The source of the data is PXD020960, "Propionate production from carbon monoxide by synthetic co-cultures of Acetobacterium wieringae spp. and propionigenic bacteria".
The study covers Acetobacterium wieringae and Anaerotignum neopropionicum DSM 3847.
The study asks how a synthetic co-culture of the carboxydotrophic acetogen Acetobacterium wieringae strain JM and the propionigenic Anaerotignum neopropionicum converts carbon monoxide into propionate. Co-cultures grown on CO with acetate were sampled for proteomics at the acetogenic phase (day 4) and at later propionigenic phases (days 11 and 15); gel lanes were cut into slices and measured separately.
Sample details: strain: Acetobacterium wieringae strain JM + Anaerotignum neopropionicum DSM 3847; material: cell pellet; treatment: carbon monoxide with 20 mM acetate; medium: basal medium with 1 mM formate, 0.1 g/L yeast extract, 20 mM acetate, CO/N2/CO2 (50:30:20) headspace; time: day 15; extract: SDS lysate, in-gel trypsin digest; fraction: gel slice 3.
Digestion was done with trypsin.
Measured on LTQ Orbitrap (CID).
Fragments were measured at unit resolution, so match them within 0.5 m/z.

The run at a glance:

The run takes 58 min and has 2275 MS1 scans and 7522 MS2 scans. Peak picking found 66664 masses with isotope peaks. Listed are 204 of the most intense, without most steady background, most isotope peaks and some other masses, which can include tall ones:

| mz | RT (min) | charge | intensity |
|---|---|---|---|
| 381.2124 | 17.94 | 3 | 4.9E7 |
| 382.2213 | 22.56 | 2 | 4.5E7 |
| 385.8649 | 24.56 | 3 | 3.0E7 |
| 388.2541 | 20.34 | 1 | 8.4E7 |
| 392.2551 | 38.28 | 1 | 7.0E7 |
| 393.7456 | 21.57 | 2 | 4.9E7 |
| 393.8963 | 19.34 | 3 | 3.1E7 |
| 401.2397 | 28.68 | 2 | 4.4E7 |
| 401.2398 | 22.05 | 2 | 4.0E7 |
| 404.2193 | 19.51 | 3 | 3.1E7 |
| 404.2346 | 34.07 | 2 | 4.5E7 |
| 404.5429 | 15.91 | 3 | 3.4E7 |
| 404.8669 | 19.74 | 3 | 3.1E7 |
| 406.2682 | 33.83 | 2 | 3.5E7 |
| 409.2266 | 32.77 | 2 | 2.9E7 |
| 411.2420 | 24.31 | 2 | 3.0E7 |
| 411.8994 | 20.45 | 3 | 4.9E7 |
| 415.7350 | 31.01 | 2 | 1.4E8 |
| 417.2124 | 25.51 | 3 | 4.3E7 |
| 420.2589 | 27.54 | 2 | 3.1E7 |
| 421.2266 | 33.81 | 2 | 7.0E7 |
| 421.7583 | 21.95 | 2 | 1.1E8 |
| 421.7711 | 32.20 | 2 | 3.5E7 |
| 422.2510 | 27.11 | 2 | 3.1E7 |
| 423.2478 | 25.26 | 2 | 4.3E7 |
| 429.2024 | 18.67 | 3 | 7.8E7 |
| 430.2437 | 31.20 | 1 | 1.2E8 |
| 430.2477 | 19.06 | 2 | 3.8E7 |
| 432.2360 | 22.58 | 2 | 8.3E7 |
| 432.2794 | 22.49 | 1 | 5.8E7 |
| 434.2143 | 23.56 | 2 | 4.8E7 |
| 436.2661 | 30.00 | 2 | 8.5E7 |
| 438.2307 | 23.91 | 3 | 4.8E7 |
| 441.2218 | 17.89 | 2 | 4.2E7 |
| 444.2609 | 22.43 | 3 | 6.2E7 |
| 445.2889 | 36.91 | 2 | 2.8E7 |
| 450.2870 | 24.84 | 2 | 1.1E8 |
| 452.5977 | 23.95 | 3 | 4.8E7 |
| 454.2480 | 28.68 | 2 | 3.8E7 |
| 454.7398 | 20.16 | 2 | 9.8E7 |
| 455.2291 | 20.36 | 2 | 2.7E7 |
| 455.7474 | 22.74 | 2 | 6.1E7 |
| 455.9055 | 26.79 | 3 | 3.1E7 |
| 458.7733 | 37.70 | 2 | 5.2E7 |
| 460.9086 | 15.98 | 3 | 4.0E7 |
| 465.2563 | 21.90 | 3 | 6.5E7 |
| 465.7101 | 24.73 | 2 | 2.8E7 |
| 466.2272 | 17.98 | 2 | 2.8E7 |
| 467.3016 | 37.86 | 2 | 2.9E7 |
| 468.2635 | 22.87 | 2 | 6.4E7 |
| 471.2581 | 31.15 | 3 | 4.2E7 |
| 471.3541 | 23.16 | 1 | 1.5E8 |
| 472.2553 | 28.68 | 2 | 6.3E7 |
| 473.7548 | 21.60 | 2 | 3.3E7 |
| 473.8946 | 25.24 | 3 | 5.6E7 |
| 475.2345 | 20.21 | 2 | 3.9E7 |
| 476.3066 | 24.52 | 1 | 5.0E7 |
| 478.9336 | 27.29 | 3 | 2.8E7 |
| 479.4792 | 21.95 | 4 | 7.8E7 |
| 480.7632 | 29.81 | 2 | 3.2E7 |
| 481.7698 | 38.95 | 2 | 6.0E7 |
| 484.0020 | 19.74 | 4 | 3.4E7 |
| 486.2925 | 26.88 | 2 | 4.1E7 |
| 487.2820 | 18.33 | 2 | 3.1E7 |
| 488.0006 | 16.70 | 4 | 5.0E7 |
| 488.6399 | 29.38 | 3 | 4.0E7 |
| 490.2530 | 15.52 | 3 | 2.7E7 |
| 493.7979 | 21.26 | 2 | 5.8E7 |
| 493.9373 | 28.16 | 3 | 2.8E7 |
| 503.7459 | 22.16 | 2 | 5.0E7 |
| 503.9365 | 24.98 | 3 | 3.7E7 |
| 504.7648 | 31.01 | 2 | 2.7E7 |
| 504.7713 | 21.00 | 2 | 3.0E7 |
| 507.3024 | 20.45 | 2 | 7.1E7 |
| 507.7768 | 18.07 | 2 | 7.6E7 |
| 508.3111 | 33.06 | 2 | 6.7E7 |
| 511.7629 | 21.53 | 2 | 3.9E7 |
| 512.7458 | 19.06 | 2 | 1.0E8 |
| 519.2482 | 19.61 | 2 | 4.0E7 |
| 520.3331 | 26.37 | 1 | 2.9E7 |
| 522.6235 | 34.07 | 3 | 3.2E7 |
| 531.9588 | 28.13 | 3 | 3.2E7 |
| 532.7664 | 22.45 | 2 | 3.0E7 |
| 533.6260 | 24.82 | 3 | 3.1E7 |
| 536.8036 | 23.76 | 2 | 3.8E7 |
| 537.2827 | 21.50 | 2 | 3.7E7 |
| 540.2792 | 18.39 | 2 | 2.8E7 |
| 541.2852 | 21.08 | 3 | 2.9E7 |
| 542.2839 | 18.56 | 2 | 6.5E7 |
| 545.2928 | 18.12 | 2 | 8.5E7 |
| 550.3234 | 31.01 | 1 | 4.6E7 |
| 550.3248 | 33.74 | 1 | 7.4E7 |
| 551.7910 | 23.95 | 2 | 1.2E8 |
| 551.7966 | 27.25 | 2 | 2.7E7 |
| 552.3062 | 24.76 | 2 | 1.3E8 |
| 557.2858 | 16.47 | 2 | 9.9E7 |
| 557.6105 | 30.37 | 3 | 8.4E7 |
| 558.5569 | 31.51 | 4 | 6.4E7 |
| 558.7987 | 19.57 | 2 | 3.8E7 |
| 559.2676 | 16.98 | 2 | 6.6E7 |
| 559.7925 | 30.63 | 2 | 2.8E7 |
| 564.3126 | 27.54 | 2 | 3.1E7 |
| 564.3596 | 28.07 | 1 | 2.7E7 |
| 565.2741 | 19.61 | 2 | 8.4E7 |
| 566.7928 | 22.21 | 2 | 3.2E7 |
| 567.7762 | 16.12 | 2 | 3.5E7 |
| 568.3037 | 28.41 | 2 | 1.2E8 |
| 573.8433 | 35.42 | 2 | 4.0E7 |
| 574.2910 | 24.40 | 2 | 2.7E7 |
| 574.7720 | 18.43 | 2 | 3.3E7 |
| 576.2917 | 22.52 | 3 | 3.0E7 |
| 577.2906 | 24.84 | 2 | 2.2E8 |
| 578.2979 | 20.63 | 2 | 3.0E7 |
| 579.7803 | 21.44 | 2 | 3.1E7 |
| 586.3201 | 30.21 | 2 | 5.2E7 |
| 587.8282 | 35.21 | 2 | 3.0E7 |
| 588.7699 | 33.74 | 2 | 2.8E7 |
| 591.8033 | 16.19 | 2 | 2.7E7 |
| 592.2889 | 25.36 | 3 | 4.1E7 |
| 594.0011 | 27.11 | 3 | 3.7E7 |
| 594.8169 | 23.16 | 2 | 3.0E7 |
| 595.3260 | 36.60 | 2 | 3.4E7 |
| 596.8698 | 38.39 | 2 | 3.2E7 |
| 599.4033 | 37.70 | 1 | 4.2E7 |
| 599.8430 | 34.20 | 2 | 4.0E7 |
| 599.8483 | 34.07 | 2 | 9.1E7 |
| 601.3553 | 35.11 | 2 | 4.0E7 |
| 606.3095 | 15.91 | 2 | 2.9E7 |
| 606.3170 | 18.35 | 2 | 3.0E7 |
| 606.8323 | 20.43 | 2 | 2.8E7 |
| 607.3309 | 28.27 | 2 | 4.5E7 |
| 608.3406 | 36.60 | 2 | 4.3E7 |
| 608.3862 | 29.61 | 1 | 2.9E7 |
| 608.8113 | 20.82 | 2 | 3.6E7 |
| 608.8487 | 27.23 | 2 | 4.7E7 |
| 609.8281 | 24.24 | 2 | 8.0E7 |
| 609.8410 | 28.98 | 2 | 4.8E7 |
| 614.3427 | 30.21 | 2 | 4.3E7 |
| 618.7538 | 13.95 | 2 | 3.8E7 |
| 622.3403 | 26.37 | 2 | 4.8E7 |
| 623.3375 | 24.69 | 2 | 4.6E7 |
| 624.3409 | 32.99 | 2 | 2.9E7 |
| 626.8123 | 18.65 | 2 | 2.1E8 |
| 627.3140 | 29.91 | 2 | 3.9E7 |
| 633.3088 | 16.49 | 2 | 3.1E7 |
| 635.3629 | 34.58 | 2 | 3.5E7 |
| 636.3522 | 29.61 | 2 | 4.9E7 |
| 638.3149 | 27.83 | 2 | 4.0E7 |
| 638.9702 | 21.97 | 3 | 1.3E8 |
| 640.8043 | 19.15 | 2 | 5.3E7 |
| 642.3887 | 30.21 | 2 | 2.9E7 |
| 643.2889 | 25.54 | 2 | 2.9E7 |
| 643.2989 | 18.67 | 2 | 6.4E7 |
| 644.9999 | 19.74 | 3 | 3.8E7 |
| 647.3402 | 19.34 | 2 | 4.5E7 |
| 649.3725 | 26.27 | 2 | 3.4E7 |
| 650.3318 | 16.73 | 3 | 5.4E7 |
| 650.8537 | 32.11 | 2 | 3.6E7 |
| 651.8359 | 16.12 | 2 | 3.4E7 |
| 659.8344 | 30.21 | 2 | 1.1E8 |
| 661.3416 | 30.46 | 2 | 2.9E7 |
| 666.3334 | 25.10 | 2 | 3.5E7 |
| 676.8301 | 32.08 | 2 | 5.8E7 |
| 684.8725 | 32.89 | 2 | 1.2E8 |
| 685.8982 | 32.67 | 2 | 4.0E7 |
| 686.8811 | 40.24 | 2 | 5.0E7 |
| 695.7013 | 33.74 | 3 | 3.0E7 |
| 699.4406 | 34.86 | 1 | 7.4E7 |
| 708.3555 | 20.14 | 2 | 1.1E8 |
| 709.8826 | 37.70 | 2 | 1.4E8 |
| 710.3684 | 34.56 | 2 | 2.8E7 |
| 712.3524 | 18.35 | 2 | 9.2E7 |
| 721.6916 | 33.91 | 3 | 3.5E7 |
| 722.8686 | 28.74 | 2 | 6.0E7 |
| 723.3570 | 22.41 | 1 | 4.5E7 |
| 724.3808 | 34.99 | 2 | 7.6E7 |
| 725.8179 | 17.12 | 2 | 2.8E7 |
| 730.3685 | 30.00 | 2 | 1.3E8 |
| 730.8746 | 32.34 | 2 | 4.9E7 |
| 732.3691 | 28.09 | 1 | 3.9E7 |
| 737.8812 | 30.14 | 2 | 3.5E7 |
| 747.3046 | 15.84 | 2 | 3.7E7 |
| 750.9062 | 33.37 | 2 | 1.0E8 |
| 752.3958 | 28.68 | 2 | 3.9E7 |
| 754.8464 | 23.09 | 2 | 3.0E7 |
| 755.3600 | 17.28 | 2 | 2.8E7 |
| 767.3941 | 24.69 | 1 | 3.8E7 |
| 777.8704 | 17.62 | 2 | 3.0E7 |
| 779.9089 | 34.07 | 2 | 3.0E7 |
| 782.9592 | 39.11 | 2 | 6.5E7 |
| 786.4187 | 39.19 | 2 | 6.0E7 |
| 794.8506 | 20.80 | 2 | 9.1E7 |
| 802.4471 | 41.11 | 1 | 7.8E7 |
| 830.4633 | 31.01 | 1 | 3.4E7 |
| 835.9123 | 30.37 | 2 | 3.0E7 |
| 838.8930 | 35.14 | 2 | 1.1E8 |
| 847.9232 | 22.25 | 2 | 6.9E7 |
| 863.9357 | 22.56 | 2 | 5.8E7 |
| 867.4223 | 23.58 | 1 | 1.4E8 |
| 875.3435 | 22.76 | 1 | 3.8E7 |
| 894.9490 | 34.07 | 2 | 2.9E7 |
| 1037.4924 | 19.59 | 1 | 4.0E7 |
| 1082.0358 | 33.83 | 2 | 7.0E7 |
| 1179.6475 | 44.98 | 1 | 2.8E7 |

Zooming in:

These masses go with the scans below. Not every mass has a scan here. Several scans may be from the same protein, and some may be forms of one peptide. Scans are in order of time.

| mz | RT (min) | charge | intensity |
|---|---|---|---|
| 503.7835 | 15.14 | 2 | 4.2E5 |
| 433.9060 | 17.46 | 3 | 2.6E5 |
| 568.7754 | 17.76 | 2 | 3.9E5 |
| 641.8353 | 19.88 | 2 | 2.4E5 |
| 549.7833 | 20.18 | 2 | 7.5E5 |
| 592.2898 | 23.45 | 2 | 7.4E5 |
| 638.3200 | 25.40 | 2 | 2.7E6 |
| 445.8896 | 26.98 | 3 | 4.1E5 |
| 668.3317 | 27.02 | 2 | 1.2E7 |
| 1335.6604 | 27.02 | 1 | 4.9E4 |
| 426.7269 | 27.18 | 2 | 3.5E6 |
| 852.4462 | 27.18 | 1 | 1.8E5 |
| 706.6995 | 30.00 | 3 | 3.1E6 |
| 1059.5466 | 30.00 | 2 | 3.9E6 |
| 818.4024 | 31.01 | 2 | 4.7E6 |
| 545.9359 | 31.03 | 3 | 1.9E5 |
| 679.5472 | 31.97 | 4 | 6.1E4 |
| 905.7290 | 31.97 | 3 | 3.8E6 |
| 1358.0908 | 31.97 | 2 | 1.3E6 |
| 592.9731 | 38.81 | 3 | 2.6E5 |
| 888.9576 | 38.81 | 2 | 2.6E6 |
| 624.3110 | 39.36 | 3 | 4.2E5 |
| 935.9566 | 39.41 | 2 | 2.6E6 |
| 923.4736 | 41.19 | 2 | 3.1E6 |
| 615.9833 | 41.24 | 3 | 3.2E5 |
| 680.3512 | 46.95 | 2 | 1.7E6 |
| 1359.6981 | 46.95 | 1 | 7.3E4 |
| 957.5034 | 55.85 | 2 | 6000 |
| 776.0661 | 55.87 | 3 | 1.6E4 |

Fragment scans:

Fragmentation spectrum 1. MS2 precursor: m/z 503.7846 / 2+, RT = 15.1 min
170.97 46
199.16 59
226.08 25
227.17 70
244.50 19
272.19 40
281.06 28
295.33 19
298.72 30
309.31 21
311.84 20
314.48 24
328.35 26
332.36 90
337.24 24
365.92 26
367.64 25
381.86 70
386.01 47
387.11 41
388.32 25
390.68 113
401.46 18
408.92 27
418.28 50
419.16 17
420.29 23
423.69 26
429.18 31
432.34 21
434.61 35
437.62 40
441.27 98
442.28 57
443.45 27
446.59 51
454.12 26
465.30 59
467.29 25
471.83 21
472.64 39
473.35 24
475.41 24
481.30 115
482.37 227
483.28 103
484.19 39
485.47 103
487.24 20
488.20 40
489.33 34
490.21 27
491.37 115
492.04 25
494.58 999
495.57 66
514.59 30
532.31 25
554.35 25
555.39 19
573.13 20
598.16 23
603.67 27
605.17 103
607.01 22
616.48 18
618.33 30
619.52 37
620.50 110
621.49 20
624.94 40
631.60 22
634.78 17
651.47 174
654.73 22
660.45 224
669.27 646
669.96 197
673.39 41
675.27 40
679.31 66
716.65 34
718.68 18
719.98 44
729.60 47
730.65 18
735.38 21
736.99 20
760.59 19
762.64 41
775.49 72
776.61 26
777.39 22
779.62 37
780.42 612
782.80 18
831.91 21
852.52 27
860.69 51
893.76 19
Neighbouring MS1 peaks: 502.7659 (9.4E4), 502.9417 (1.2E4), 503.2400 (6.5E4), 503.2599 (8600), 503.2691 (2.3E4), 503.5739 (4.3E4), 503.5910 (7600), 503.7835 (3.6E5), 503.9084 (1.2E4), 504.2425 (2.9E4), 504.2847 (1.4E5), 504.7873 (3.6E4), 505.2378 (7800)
What it could be: {"IITM(+15.99)TVGQK": "probable, 95%"}
From: Copper amine oxidase-like N-terminal domain-containing protein (CLNEO_01590, A0A136WHZ4, Anaerotignum neopropionicum)
Explained peaks:
ion	m/z
a2	199.16
b2	227.17
b3	328.35
y3	332.36
y7^2	390.68
b4	475.41
precursor-H2O^2	494.58
y5	532.31
y6	679.31
y7	780.42

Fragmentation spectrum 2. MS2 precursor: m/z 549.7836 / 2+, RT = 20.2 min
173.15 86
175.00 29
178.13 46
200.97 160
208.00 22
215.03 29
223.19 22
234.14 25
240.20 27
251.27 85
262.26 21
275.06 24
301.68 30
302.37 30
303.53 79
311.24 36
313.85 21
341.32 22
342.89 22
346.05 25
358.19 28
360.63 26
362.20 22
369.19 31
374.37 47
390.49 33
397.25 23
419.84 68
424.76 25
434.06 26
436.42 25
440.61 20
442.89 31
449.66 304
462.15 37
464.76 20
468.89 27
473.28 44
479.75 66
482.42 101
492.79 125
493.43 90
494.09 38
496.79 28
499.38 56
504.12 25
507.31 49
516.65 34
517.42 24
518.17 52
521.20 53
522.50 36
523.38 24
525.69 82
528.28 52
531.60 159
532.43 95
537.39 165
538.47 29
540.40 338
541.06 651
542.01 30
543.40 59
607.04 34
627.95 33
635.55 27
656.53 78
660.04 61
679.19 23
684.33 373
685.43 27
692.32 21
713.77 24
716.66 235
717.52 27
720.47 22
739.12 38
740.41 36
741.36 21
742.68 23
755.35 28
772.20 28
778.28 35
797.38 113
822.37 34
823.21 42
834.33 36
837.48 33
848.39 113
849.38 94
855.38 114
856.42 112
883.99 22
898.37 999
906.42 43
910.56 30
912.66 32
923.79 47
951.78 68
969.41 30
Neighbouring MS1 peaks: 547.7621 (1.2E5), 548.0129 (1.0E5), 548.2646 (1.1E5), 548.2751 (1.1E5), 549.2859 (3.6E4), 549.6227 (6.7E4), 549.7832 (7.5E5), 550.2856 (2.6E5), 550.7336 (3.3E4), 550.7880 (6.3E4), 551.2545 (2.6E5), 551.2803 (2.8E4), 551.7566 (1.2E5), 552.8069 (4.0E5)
What it could be: {"TVTIM(+15.99)YAQR": "confident, 99%"}
From: Copper amine oxidase-like N-terminal domain-containing protein (CLNEO_01590, A0A136WHZ4, Anaerotignum neopropionicum)
Explained peaks:
ion	m/z
a2	173.15
y1	175.00
b2	200.97
b4-H2O	397.25
y7^2	449.66
y4	537.39
y4 isotope	538.47
precursor-H2O^2	541.06
y5	684.33
y5 isotope	685.43
y6	797.38
y7	898.37
b8-H2O	906.42

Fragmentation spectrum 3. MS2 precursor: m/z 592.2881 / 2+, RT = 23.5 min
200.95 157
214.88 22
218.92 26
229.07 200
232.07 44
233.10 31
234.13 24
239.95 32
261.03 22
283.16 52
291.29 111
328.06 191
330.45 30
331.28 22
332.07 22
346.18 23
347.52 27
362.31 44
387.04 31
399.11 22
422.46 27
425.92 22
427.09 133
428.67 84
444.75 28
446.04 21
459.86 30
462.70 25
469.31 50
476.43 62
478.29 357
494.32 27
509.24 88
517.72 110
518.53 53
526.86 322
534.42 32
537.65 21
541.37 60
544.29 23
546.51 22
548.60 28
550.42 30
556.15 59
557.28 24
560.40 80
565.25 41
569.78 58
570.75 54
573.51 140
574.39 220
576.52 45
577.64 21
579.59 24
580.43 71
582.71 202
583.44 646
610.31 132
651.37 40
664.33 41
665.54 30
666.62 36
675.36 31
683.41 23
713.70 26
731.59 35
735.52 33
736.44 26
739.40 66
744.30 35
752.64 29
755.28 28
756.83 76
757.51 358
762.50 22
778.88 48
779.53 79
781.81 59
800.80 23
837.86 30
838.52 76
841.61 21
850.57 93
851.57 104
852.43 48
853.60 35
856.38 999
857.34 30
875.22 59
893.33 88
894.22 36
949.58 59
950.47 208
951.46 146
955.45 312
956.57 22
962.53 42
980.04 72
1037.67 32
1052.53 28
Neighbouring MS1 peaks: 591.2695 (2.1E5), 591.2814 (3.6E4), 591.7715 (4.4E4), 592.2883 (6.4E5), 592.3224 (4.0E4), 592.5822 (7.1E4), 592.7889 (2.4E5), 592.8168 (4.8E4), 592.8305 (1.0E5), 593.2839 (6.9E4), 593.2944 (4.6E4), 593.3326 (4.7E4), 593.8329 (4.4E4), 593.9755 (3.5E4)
What it could be: {"DLVVM(+15.99)TSMSGK": "confident, 99%"}
From: Copper amine oxidase-like N-terminal domain-containing protein (CLNEO_01590, A0A136WHZ4, Anaerotignum neopropionicum)
Explained peaks:
ion	m/z
a2	200.95
b2	229.07
y3	291.29
b3	328.06
b4	427.09
y8^2	428.67
y9^2	478.29
y5	509.24
b5	574.39
precursor-H2O^2	583.44
y6	610.31
b6	675.36
y7-H2O	739.40
b7-H2O	744.30
y7	757.51
b7	762.50
y8	856.38
y8 isotope	857.34
b8	893.33
b8 isotope	894.22
y9	955.45
y9 isotope	956.57

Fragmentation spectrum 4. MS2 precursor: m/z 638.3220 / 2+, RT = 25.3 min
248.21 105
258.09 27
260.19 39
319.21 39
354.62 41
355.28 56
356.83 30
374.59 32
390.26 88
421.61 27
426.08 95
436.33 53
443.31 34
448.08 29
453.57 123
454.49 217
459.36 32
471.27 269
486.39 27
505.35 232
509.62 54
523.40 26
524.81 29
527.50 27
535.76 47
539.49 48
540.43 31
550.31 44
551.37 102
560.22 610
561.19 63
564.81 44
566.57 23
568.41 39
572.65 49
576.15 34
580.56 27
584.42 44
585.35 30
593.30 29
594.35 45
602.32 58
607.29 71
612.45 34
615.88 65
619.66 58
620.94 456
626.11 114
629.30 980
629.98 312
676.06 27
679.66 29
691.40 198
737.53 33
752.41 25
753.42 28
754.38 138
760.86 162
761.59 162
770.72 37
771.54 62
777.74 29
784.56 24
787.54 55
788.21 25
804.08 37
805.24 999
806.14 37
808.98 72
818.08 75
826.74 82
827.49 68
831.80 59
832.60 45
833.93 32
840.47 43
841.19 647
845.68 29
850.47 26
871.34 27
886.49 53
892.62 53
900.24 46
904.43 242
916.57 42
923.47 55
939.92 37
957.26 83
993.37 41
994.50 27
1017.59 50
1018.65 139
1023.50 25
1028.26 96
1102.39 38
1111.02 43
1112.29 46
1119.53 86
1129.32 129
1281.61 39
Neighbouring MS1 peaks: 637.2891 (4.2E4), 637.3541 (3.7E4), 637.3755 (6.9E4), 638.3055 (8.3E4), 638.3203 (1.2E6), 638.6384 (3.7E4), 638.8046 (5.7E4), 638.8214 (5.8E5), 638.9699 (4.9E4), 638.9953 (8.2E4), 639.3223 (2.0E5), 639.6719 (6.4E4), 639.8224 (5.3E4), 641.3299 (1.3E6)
What it could be: {"GVTNVNWDAATK": "confident, 99%"}
From: Copper amine oxidase-like N-terminal domain-containing protein (CLNEO_01590, A0A136WHZ4, Anaerotignum neopropionicum)
Explained peaks:
ion	m/z
y2	248.21
b3	258.09
y3	319.21
b4-NH3	355.28
y4	390.26
a5	443.31
b5	471.27
y5	505.35
y10-H2O^2	551.37
y10^2	560.22
precursor-H2O^2	629.30
y6	691.40
b7-H2O	753.42
b7-NH3	754.38
y7	805.24
y7 isotope	806.14
y8	904.43
b9	957.26
y9	1018.65
b10	1028.26
y10	1119.53
b11	1129.32

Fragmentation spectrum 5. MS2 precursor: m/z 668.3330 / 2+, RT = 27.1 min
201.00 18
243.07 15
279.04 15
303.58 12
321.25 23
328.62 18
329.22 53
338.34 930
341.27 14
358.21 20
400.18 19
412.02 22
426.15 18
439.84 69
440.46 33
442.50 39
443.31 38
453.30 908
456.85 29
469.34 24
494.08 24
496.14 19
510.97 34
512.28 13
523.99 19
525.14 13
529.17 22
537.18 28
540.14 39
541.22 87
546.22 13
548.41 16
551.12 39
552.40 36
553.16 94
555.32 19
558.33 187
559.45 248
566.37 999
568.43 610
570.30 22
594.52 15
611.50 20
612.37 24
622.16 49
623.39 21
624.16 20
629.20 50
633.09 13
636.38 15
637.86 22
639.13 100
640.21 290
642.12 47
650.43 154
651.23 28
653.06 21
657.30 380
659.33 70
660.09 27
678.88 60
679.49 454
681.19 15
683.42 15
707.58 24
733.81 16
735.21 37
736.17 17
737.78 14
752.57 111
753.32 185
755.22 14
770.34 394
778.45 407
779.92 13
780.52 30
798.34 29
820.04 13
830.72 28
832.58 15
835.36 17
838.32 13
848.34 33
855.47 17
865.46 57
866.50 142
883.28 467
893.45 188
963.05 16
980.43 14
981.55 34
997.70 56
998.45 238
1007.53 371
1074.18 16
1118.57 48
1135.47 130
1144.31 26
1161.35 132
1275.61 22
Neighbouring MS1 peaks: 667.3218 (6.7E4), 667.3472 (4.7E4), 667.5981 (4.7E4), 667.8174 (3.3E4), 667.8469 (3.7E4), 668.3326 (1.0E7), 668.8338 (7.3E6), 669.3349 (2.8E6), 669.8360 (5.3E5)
What it could be: {"AEQNDVIIDYR": "confident, 99%"}
From: Copper amine oxidase-like N-terminal domain-containing protein (CLNEO_01590, A0A136WHZ4, Anaerotignum neopropionicum)
Explained peaks:
ion	m/z
y2-NH3	321.25
b3	329.22
y2	338.34
y3	453.30
b5-H2O	540.14
b5-NH3	541.22
b5	558.33
y9-H2O^2	559.45
y4	566.37
y9^2	568.43
b6-H2O	639.13
b6-NH3	640.21
b6	657.30
precursor-H2O^2	659.33
y5	679.49
b7-NH3	753.32
b7	770.34
y6	778.45
b8-H2O	865.46
b8-NH3	866.50
b8	883.28
y7	893.45
b9-NH3	981.55
b9	998.45
y8	1007.53
y9-NH3	1118.57
y9	1135.47
b10	1161.35

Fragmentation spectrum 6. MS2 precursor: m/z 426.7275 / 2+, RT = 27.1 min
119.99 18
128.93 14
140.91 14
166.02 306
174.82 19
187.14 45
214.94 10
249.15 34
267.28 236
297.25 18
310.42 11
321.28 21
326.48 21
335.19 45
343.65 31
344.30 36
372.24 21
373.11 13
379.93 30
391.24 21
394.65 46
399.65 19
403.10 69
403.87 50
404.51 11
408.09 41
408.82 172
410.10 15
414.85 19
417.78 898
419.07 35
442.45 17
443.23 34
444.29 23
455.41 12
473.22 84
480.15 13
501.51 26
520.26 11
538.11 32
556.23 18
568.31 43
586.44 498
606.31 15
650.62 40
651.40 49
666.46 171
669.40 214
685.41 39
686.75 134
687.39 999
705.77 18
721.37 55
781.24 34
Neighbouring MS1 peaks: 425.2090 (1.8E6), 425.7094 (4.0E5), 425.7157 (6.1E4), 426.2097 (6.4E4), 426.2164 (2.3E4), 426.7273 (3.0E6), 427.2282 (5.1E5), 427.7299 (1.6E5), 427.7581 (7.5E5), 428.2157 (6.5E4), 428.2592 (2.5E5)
What it could be: {"ADKGTLTF": "confident, 99%"}
From: Copper amine oxidase-like N-terminal domain-containing protein (CLNEO_01590, A0A136WHZ4, Anaerotignum neopropionicum)
Explained peaks:
ion	m/z
y1	166.02
b2	187.14
y2-H2O	249.15
y2	267.28
b4	372.24
y7^2	391.24
precursor-H2O^2	417.78
b5	473.22
b6-H2O	568.31
b6	586.44
y6	666.46
b7-H2O	669.40
b7	687.39

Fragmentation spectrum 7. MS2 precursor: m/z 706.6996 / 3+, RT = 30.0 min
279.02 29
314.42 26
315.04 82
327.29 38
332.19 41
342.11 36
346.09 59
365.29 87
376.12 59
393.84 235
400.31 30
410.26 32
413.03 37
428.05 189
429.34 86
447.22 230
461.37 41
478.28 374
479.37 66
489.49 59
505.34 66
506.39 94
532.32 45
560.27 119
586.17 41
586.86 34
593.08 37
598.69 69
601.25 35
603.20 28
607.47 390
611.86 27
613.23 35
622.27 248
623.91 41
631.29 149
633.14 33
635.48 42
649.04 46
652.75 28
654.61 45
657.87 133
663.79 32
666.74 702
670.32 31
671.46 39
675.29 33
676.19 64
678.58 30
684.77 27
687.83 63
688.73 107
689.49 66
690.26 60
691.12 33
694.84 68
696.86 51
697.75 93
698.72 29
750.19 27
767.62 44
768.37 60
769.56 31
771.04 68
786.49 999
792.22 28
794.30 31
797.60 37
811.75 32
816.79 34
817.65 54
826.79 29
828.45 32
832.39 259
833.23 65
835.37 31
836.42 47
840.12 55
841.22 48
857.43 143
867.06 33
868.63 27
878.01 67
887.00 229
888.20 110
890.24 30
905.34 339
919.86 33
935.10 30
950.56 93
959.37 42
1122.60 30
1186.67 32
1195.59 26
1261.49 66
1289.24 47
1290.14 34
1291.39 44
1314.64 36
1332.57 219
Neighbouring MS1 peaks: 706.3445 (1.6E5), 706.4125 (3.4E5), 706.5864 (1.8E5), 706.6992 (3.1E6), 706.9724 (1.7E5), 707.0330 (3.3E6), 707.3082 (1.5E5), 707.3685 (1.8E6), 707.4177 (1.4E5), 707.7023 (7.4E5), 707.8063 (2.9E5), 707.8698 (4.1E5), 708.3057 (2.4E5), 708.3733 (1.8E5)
What it could be: {"TVYVNGSAIPTSAAPEITNGR": "confident, 99%"}
From: Copper amine oxidase-like N-terminal domain-containing protein (CLNEO_01590, A0A136WHZ4, Anaerotignum neopropionicum)
Explained peaks:
ion	m/z
y7^2	393.84
y8^2 or y4-H2O	429.34
y4	447.22
y5	560.27
y12^2	607.47
b13-H2O^2	622.27
b13^2	631.29
b14-H2O^2	657.87
b14^2	666.74
y7	786.49
b8	792.22
y8	857.43
b18^2	887.00
b9	905.34
y19-H2O^2	950.56
b13	1261.49
b14	1332.57

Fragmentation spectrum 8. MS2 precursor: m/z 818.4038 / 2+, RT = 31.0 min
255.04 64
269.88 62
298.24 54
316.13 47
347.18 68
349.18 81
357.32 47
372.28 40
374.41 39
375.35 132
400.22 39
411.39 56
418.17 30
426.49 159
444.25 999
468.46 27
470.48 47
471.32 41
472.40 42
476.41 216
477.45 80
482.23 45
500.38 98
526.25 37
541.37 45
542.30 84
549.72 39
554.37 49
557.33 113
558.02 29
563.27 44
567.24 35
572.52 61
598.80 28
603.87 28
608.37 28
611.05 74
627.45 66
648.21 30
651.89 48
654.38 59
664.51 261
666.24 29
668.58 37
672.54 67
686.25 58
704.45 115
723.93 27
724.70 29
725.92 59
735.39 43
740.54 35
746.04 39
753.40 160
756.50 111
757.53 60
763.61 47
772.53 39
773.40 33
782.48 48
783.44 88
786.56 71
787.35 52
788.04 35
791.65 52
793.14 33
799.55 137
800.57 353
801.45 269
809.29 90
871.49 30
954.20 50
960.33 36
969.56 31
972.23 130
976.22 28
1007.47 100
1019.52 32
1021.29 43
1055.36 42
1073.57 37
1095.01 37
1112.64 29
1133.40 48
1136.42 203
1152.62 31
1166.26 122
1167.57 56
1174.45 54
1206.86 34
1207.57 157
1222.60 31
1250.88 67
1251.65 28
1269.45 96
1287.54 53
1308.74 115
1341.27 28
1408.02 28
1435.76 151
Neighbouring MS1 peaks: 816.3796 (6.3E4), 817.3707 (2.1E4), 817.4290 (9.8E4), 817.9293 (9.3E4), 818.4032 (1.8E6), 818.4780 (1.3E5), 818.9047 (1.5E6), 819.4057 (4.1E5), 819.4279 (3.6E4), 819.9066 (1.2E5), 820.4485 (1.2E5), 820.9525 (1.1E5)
What it could be: {"TVDIAEDEVTTLSDK": "confident, 99%"}
From: Copper amine oxidase-like N-terminal domain-containing protein (CLNEO_01590, A0A136WHZ4, Anaerotignum neopropionicum)
Explained peaks:
ion	m/z
b3-H2O	298.24
b3	316.13
y3	349.18
y4-H2O	444.25
a5	472.40
b5-H2O	482.23
b5	500.38
y5	563.27
y6	664.51
precursor-H2O^2	809.29
b9	972.23
y9	1007.47
b10	1073.57
y10	1136.42
b11	1174.45
y11	1207.57
b12-H2O	1269.45
b12	1287.54
y13	1435.76

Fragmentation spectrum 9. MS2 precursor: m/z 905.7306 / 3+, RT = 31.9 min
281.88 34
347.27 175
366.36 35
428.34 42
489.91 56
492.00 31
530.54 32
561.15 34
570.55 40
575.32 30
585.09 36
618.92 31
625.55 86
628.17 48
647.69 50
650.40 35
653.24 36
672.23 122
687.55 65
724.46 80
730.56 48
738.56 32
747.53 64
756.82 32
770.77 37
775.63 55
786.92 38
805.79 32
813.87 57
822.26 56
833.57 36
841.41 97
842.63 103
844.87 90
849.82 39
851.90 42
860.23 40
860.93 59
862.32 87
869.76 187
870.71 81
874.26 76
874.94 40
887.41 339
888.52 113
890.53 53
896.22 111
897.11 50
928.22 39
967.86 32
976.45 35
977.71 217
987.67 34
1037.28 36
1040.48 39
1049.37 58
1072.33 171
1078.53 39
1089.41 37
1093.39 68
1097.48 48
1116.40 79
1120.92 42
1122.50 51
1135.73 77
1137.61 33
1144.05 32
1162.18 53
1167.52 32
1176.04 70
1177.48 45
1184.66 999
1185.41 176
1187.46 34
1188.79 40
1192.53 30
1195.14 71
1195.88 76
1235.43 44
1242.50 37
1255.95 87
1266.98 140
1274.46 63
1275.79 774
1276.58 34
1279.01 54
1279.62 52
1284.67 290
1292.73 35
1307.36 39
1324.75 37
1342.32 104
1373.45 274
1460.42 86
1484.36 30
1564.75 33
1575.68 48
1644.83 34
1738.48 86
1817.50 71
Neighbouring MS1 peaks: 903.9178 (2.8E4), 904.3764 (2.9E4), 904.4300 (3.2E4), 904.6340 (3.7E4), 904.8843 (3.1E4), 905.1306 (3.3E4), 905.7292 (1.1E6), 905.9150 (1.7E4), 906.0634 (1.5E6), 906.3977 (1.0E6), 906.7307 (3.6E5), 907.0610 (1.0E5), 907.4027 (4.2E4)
What it could be: {"AAALDADTDDISDVSDYDDEDGVTVK": "probable, 90%"}
From: Copper amine oxidase-like N-terminal domain-containing protein (CLNEO_01590, A0A136WHZ4, Anaerotignum neopropionicum)
Explained peaks:
ion	m/z
y3	347.27
b7	628.17
y12^2	672.23
y15^2	822.26
y8	862.32
b17^2 or y16-H2O^2	869.76
b20^2	1049.37
b11	1072.33
b23^2	1184.66
b24^2	1235.43
b13	1274.46
b25-H2O^2	1275.79
b25^2	1284.67
y12	1342.32
b14	1373.45
b15	1460.42
b16	1575.68
b17	1738.48

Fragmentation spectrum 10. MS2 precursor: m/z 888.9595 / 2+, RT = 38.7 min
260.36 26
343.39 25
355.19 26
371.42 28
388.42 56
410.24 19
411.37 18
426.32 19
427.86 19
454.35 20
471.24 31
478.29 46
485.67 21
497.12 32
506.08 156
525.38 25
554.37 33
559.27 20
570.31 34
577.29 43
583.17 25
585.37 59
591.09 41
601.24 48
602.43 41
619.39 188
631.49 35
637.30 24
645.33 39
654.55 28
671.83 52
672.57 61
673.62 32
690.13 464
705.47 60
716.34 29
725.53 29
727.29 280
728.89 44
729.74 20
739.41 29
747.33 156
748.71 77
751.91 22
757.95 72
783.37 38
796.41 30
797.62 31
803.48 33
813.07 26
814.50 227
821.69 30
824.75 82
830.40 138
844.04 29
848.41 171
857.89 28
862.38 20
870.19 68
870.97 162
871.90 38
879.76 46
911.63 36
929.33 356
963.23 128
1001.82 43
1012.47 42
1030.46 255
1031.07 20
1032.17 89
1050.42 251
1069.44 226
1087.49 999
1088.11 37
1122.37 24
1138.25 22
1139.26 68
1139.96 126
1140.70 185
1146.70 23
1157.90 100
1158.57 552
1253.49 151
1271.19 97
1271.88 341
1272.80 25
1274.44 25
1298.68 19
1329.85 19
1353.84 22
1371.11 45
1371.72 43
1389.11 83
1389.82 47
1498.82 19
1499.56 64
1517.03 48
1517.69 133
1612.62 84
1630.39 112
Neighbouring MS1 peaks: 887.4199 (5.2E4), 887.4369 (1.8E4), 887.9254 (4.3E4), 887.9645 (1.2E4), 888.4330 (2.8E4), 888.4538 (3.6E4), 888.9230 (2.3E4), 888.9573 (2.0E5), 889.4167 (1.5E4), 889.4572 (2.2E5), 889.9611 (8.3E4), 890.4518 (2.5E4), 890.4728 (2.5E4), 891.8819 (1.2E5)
What it could be: {"DFSGVIAGTDSPELQLK": "confident, 99%"}
From: Copper amine oxidase-like N-terminal domain-containing protein (CLNEO_01590, A0A136WHZ4, Anaerotignum neopropionicum)
Explained peaks:
ion	m/z
a5	478.29
b5	506.08
b6-H2O	601.24
b6	619.39
b7	690.13
y6	727.29
b8	747.33
y15^2	757.95
y7-H2O	796.41
y7	814.50
b9-H2O	830.40
b9	848.41
y8	929.33
b10	963.23
y9-H2O	1012.47
y9	1030.46
b11	1050.42
y10-H2O	1069.44
y10	1087.49
y11	1158.57
y12-H2O	1253.49
y12	1271.88
y12 isotope	1272.80
b14-H2O	1371.72
b15-H2O	1499.56
b15	1517.69
b16-H2O	1612.62

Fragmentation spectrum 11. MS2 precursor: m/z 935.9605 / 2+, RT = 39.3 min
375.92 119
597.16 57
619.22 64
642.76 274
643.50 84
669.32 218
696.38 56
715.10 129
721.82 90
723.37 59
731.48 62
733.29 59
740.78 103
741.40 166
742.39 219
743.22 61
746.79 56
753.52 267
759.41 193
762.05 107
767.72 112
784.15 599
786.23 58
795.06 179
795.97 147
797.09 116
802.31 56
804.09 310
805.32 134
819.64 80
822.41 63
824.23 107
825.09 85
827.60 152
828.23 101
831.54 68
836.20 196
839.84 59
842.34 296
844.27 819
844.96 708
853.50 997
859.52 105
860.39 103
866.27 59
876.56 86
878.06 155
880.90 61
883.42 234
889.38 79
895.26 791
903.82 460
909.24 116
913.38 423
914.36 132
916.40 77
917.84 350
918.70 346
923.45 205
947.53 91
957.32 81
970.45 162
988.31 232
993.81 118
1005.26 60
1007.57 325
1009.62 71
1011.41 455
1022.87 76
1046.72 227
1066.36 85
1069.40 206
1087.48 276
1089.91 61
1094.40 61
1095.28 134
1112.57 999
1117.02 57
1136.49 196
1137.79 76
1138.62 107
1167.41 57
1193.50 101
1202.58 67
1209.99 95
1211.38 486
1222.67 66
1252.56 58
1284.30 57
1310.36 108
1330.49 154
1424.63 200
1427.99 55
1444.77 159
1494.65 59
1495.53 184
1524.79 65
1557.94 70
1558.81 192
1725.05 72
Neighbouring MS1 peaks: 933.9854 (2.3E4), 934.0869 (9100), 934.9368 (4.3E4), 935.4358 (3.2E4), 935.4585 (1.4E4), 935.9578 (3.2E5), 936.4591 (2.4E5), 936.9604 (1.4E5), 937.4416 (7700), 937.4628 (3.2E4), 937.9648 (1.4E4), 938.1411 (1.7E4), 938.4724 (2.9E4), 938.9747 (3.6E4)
What it could be: {"EAFVNVVTAGVDKNNM(+15.99)F": "confident, 99%"}
From: Copper amine oxidase-like N-terminal domain-containing protein (CLNEO_01590, A0A136WHZ4, Anaerotignum neopropionicum)
Explained peaks:
ion	m/z
y5	669.32
a7	731.48
b7-H2O	741.40
b7-NH3	742.39
b7-NH3 isotope	743.22
b7	759.41
y6	784.15
b8-H2O	842.34
b16^2	853.50
y7-NH3	866.27
y7	883.42
b9-H2O	913.38
b10-H2O	970.45
b10	988.31
y9	1011.41
b11-H2O	1069.40
b11	1087.48
y10-H2O	1094.40
y10	1112.57
y11-H2O	1193.50
b12	1202.58
y11	1211.38
y12	1310.36
b13	1330.49
y13	1424.63
b14	1444.77
b15	1558.81

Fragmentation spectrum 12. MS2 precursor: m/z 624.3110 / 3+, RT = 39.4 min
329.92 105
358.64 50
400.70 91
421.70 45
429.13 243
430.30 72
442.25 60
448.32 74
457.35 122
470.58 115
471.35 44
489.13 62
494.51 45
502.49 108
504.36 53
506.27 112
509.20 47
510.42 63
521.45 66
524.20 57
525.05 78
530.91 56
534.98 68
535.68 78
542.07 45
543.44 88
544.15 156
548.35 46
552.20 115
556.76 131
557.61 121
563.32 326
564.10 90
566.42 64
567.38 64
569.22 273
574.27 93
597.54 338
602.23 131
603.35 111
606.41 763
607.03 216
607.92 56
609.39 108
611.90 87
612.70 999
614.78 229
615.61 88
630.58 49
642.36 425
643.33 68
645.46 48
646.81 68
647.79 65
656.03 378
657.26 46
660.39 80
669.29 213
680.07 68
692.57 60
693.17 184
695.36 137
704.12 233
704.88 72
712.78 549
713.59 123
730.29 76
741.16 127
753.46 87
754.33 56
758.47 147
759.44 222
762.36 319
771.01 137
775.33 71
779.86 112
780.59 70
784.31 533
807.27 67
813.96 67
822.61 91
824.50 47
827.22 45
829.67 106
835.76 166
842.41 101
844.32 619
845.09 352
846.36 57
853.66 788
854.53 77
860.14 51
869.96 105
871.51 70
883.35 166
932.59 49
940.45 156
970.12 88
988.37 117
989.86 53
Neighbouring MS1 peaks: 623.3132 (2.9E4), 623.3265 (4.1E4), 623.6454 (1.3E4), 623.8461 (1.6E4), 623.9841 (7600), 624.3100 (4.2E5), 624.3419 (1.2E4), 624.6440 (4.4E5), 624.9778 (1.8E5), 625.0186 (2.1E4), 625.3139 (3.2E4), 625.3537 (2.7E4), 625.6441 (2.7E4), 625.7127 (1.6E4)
Same neutral mass as scan 11, in a different charge state and at about the same time. Shared peaks include scan 11's b7, b16^2, y5, y6 and y7.
What it could be: {"EAFVNVVTAGVDKNNM(+15.99)F": "confident, 99%"}
From: Copper amine oxidase-like N-terminal domain-containing protein (CLNEO_01590, A0A136WHZ4, Anaerotignum neopropionicum)
Explained peaks:
ion	m/z
b9-H2O^2	457.35
y9^2	506.27
y4-NH3	524.20
y10^2	556.76
y11^2	606.41
b6-H2O	642.36
y12^2	656.03
b6	660.39
y5	669.29
y13^2	712.78
b7	759.44
y14^2	762.36
b15-H2O^2	771.01
b15^2	779.86
y6	784.31
b8-H2O	842.41
b16^2	853.66
y16^2	871.51
y7	883.35
y8	940.45

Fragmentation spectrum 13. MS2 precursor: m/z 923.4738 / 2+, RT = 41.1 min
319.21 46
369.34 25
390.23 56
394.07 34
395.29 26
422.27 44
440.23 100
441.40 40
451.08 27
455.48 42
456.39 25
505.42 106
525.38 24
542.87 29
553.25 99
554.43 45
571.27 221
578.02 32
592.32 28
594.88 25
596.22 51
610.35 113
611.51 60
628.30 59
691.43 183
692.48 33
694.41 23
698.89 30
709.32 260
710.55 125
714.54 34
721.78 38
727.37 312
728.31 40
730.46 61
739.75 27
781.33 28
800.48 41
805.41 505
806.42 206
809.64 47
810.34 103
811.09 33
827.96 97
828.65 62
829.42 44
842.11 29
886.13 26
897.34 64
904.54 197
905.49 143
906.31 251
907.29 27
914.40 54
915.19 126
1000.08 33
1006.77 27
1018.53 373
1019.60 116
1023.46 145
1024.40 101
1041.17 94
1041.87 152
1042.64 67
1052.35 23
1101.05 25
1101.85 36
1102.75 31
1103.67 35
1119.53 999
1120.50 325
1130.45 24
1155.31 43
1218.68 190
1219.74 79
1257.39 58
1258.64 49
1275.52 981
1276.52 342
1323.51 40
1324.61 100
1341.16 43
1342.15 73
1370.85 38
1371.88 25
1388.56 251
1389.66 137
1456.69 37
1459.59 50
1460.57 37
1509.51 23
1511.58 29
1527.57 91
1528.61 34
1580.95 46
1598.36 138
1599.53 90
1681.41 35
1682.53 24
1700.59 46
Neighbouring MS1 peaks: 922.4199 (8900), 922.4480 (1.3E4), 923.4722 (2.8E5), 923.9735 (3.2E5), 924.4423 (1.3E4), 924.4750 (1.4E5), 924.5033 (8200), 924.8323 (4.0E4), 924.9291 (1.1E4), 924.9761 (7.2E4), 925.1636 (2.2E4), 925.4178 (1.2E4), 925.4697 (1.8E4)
Relative to scan 4, this peptide measures about 570.30 Da heavier. Shared peaks include that scan's y3, y4, y5, y6, y7, y8, y9 and y10. Shifted by that mass: that scan's b3 to 828.65 (b9 here), b9 to 1527.57 (b15 here).
What it could be: {"DLGTALGVTNVNWDAATK": "confident, 99%"}
From: Copper amine oxidase-like N-terminal domain-containing protein (CLNEO_01590, A0A136WHZ4, Anaerotignum neopropionicum)
Explained peaks:
ion	m/z
y3	319.21
b4-H2O	369.34
y4	390.23
b5-H2O	440.23
b5-H2O isotope	441.40
y5	505.42
b6-H2O	553.25
b6-H2O isotope	554.43
b6	571.27
b7-H2O	610.35
b7-H2O isotope	611.51
b7	628.30
y6	691.43
y6 isotope	692.48
b8-H2O	709.32
b8	727.37
b8 isotope	728.31
y14^2	730.46
y7	805.41
y7 isotope	806.42
b9-H2O	810.34
b9	828.65
y8	904.54
y8 isotope	905.49
y9	1018.53
y9 isotope	1019.60
b11-H2O	1023.46
b11-H2O isotope	1024.40
y10	1119.53
y10 isotope	1120.50
y11	1218.68
y11 isotope	1219.74
y12-NH3	1258.64
y12	1275.52
y12 isotope	1276.52
b13-NH3	1324.61
y13-H2O	1370.85
y13-H2O isotope	1371.88
y13	1388.56
y13 isotope	1389.66
b14	1456.69
b15	1527.57
b15 isotope	1528.61

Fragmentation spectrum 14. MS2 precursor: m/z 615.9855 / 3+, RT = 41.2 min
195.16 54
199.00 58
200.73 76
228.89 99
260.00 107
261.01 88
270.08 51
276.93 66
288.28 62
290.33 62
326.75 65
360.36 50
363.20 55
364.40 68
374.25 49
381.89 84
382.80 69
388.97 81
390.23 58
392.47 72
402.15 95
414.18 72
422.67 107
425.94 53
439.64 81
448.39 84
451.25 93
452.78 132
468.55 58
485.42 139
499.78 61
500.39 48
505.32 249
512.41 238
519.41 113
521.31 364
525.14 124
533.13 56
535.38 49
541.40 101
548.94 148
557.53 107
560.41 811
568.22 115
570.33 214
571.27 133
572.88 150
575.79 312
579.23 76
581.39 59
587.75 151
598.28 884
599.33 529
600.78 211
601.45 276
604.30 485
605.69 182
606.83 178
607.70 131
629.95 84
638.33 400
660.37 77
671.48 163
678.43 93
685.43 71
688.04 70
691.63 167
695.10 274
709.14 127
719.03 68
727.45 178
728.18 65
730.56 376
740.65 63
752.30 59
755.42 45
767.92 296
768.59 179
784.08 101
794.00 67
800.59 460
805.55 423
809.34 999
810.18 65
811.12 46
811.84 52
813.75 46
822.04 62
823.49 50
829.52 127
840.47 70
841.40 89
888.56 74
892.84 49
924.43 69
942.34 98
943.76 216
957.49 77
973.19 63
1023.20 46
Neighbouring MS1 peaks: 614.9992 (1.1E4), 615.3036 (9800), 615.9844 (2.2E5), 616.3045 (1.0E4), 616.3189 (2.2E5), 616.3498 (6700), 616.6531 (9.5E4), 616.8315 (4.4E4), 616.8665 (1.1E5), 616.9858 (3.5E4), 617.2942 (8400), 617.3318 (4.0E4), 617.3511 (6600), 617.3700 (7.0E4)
The same neutral mass as scan 13, at another charge and at about the same time. Recurring here: scan 13's b8, y4, y5, y6, y7 and y14^2.
What it could be: {"DLGTALGVTNVNWDAATK": "confident, 99%"}
From: Copper amine oxidase-like N-terminal domain-containing protein (CLNEO_01590, A0A136WHZ4, Anaerotignum neopropionicum)
Explained peaks:
ion	m/z
y4	390.23
y8^2	452.78
y5	505.32
b11-H2O^2	512.41
b11^2	521.31
y10^2	560.41
y12^2	638.33
b13^2	671.48
y6	691.63
y13^2	695.10
b8	727.45
y14^2	730.56
y7	805.55
y16^2	809.34

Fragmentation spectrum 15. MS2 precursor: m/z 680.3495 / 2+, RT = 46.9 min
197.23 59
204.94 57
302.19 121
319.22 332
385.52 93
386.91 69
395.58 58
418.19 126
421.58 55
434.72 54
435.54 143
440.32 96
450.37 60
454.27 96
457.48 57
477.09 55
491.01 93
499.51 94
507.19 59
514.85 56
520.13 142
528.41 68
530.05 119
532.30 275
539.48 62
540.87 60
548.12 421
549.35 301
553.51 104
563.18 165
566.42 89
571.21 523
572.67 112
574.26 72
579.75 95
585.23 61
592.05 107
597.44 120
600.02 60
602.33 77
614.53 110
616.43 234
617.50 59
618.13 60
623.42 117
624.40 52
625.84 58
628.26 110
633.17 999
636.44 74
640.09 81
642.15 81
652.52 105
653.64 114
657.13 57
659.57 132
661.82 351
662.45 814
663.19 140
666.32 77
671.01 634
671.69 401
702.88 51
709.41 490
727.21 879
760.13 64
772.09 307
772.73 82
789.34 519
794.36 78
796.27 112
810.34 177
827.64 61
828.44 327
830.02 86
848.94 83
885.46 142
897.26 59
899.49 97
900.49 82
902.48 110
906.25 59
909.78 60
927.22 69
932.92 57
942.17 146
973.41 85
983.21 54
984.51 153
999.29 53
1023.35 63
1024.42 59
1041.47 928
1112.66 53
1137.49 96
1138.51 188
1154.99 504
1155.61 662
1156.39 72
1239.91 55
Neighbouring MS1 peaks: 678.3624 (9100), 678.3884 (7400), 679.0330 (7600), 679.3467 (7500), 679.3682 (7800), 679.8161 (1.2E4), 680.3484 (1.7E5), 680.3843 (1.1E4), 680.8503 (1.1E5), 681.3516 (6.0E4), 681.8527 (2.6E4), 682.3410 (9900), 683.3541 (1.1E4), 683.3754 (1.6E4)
Compared with scan 13, the neutral mass is about 486.25 Da lighter. Shared peaks include scan 13's b6, b7, b8 and b9. Moved by the same mass: scan 13's b15 to 1041.47 (b11 here), y6 to 204.94 (y1 here), y7 to 319.22 (y2 here), y8 to 418.19 (y3 here), y9 to 532.30 (y4 here).
What it could be: {"DLGTALGVTNVNW": "confident, 99%"}
From: Copper amine oxidase-like N-terminal domain-containing protein (CLNEO_01590, A0A136WHZ4, Anaerotignum neopropionicum)
Explained peaks:
ion	m/z
y1	204.94
y2	319.22
y3	418.19
b5-H2O	440.32
y4	532.30
b6	571.21
b7	628.26
y5	633.17
precursor-H2O^2	671.01
b8-H2O	709.41
b8	727.21
y7	789.34
b9-H2O	810.34
b9	828.44
y8-NH3	885.46
y8	902.48
y9	973.41
b11-H2O	1023.35
b11	1041.47
b12-H2O	1137.49
b12-NH3	1138.51
b12	1155.61

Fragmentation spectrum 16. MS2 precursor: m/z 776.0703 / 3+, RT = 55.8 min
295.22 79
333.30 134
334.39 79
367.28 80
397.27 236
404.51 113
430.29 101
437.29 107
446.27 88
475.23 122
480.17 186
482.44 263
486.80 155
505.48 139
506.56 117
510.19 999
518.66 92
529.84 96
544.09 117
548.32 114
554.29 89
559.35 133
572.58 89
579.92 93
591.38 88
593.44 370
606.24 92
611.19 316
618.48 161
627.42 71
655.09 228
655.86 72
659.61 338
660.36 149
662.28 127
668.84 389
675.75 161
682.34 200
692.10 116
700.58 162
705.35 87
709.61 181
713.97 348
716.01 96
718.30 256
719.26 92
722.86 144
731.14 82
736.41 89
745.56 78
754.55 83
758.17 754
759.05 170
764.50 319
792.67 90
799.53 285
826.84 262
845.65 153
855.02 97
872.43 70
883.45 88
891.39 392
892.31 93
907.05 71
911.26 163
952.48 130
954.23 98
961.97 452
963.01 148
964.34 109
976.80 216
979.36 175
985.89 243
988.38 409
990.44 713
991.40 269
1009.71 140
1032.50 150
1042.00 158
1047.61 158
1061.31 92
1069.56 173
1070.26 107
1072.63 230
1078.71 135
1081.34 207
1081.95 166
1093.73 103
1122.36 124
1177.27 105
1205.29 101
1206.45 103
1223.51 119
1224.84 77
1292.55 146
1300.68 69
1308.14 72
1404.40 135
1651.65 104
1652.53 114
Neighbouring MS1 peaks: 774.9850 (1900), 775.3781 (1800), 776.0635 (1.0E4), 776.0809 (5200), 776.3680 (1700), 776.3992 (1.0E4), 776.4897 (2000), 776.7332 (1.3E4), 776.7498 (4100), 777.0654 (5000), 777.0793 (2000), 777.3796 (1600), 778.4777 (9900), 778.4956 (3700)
What it could be: {"AVSVDDLVYC(+57.02)TIVDTGITASVK": "confident, 99%"}
From: Copper amine oxidase-like N-terminal domain-containing protein (CLNEO_01590, A0A136WHZ4, Anaerotignum neopropionicum)
Explained peaks:
ion	m/z
y3	333.30
y6	618.48
b12-H2O^2	659.61
b12^2	668.84
b13^2	718.30
y14^2	764.50
b8	799.53
b16^2	855.02
y9	891.39
y9 isotope	892.31
b18^2	961.97
y18^2	985.89
b19-H2O^2	988.38
y10	990.44
y10 isotope	991.40
y20^2	1078.71
b10	1122.36
b11	1223.51
b15	1651.65
b15 isotope	1652.53

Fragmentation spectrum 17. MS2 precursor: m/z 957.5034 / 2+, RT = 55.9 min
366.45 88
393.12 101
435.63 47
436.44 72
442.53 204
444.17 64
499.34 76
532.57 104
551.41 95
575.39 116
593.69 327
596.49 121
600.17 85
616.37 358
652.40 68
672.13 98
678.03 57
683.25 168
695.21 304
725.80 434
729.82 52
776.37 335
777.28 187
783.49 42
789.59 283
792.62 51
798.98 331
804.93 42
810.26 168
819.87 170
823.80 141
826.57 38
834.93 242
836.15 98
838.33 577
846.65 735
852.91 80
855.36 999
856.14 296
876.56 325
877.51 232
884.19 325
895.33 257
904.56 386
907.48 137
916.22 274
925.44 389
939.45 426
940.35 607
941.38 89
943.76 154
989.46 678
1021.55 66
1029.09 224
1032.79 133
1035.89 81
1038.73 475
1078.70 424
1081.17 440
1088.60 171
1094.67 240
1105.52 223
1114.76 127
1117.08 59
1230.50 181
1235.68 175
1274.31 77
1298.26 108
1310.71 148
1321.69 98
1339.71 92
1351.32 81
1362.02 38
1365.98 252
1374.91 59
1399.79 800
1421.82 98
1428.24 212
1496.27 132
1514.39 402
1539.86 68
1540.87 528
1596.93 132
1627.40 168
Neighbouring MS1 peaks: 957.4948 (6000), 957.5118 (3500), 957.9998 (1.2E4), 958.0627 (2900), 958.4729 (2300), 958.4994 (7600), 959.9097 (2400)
What it could be: {"NTAIDTPIVITEAEAGLW": "confident, 99%"}
From: Copper amine oxidase-like N-terminal domain-containing protein (CLNEO_01590, A0A136WHZ4, Anaerotignum neopropionicum)
Explained peaks:
ion	m/z
y5	575.39
b6	616.37
b8	826.57
y8	876.56
y8 isotope	877.51
b9-H2O	907.48
b9	925.44
y9	989.46
b10-NH3	1021.55
b10	1038.73
y10	1088.60
b13-H2O	1321.69
b13	1339.71
y13	1399.79
b15	1539.86
b16	1596.93

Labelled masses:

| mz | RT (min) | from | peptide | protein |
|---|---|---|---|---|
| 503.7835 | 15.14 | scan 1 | IITM(+15.99)TVGQK | Copper amine oxidase-like N-terminal domain-containing protein (A0A136WHZ4) |
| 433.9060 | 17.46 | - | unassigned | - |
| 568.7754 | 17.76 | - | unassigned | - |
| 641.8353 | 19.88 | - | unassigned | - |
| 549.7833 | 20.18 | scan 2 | TVTIM(+15.99)YAQR | Copper amine oxidase-like N-terminal domain-containing protein (A0A136WHZ4) |
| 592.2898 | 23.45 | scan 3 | DLVVM(+15.99)TSMSGK | Copper amine oxidase-like N-terminal domain-containing protein (A0A136WHZ4) |
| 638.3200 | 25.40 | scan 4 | GVTNVNWDAATK | Copper amine oxidase-like N-terminal domain-containing protein (A0A136WHZ4) |
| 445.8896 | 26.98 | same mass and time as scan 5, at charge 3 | AEQNDVIIDYR | Copper amine oxidase-like N-terminal domain-containing protein (A0A136WHZ4) |
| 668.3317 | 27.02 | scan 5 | AEQNDVIIDYR | Copper amine oxidase-like N-terminal domain-containing protein (A0A136WHZ4) |
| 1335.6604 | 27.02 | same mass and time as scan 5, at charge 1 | AEQNDVIIDYR | Copper amine oxidase-like N-terminal domain-containing protein (A0A136WHZ4) |
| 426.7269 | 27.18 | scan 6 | ADKGTLTF | Copper amine oxidase-like N-terminal domain-containing protein (A0A136WHZ4) |
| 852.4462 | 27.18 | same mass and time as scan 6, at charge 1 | ADKGTLTF | Copper amine oxidase-like N-terminal domain-containing protein (A0A136WHZ4) |
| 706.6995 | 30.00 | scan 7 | TVYVNGSAIPTSAAPEITNGR | Copper amine oxidase-like N-terminal domain-containing protein (A0A136WHZ4) |
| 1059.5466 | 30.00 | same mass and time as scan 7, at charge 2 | TVYVNGSAIPTSAAPEITNGR | Copper amine oxidase-like N-terminal domain-containing protein (A0A136WHZ4) |
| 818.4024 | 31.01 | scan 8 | TVDIAEDEVTTLSDK | Copper amine oxidase-like N-terminal domain-containing protein (A0A136WHZ4) |
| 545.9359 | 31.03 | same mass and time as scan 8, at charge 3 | TVDIAEDEVTTLSDK | Copper amine oxidase-like N-terminal domain-containing protein (A0A136WHZ4) |
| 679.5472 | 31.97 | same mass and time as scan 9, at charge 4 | AAALDADTDDISDVSDYDDEDGVTVK | Copper amine oxidase-like N-terminal domain-containing protein (A0A136WHZ4) |
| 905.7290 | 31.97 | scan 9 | AAALDADTDDISDVSDYDDEDGVTVK | Copper amine oxidase-like N-terminal domain-containing protein (A0A136WHZ4) |
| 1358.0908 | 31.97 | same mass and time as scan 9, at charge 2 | AAALDADTDDISDVSDYDDEDGVTVK | Copper amine oxidase-like N-terminal domain-containing protein (A0A136WHZ4) |
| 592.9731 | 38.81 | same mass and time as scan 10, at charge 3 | DFSGVIAGTDSPELQLK | Copper amine oxidase-like N-terminal domain-containing protein (A0A136WHZ4) |
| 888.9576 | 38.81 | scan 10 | DFSGVIAGTDSPELQLK | Copper amine oxidase-like N-terminal domain-containing protein (A0A136WHZ4) |
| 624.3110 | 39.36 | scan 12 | EAFVNVVTAGVDKNNM(+15.99)F | Copper amine oxidase-like N-terminal domain-containing protein (A0A136WHZ4) |
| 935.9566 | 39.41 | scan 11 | EAFVNVVTAGVDKNNM(+15.99)F | Copper amine oxidase-like N-terminal domain-containing protein (A0A136WHZ4) |
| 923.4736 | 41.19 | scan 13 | DLGTALGVTNVNWDAATK | Copper amine oxidase-like N-terminal domain-containing protein (A0A136WHZ4) |
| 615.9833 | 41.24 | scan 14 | DLGTALGVTNVNWDAATK | Copper amine oxidase-like N-terminal domain-containing protein (A0A136WHZ4) |
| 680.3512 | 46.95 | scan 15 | DLGTALGVTNVNW | Copper amine oxidase-like N-terminal domain-containing protein (A0A136WHZ4) |
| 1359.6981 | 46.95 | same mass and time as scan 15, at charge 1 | DLGTALGVTNVNW | Copper amine oxidase-like N-terminal domain-containing protein (A0A136WHZ4) |
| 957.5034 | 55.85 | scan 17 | NTAIDTPIVITEAEAGLW | Copper amine oxidase-like N-terminal domain-containing protein (A0A136WHZ4) |
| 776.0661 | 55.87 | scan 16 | AVSVDDLVYC(+57.02)TIVDTGITASVK | Copper amine oxidase-like N-terminal domain-containing protein (A0A136WHZ4) |

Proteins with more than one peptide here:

- Scans 1, 2, 3, 4, 5, 6, 7, 8, 9, 10, 11, 12, 13, 14, 15, 16 and 17: 15 peptides of Copper amine oxidase-like N-terminal domain-containing protein (CLNEO_01590, A0A136WHZ4, Anaerotignum neopropionicum). These scans cover residues 43-59, 196-217, 219-233, 510-538, 577-584, 615-625, 633-675, 735-773 and 780-797 of its 802 residues.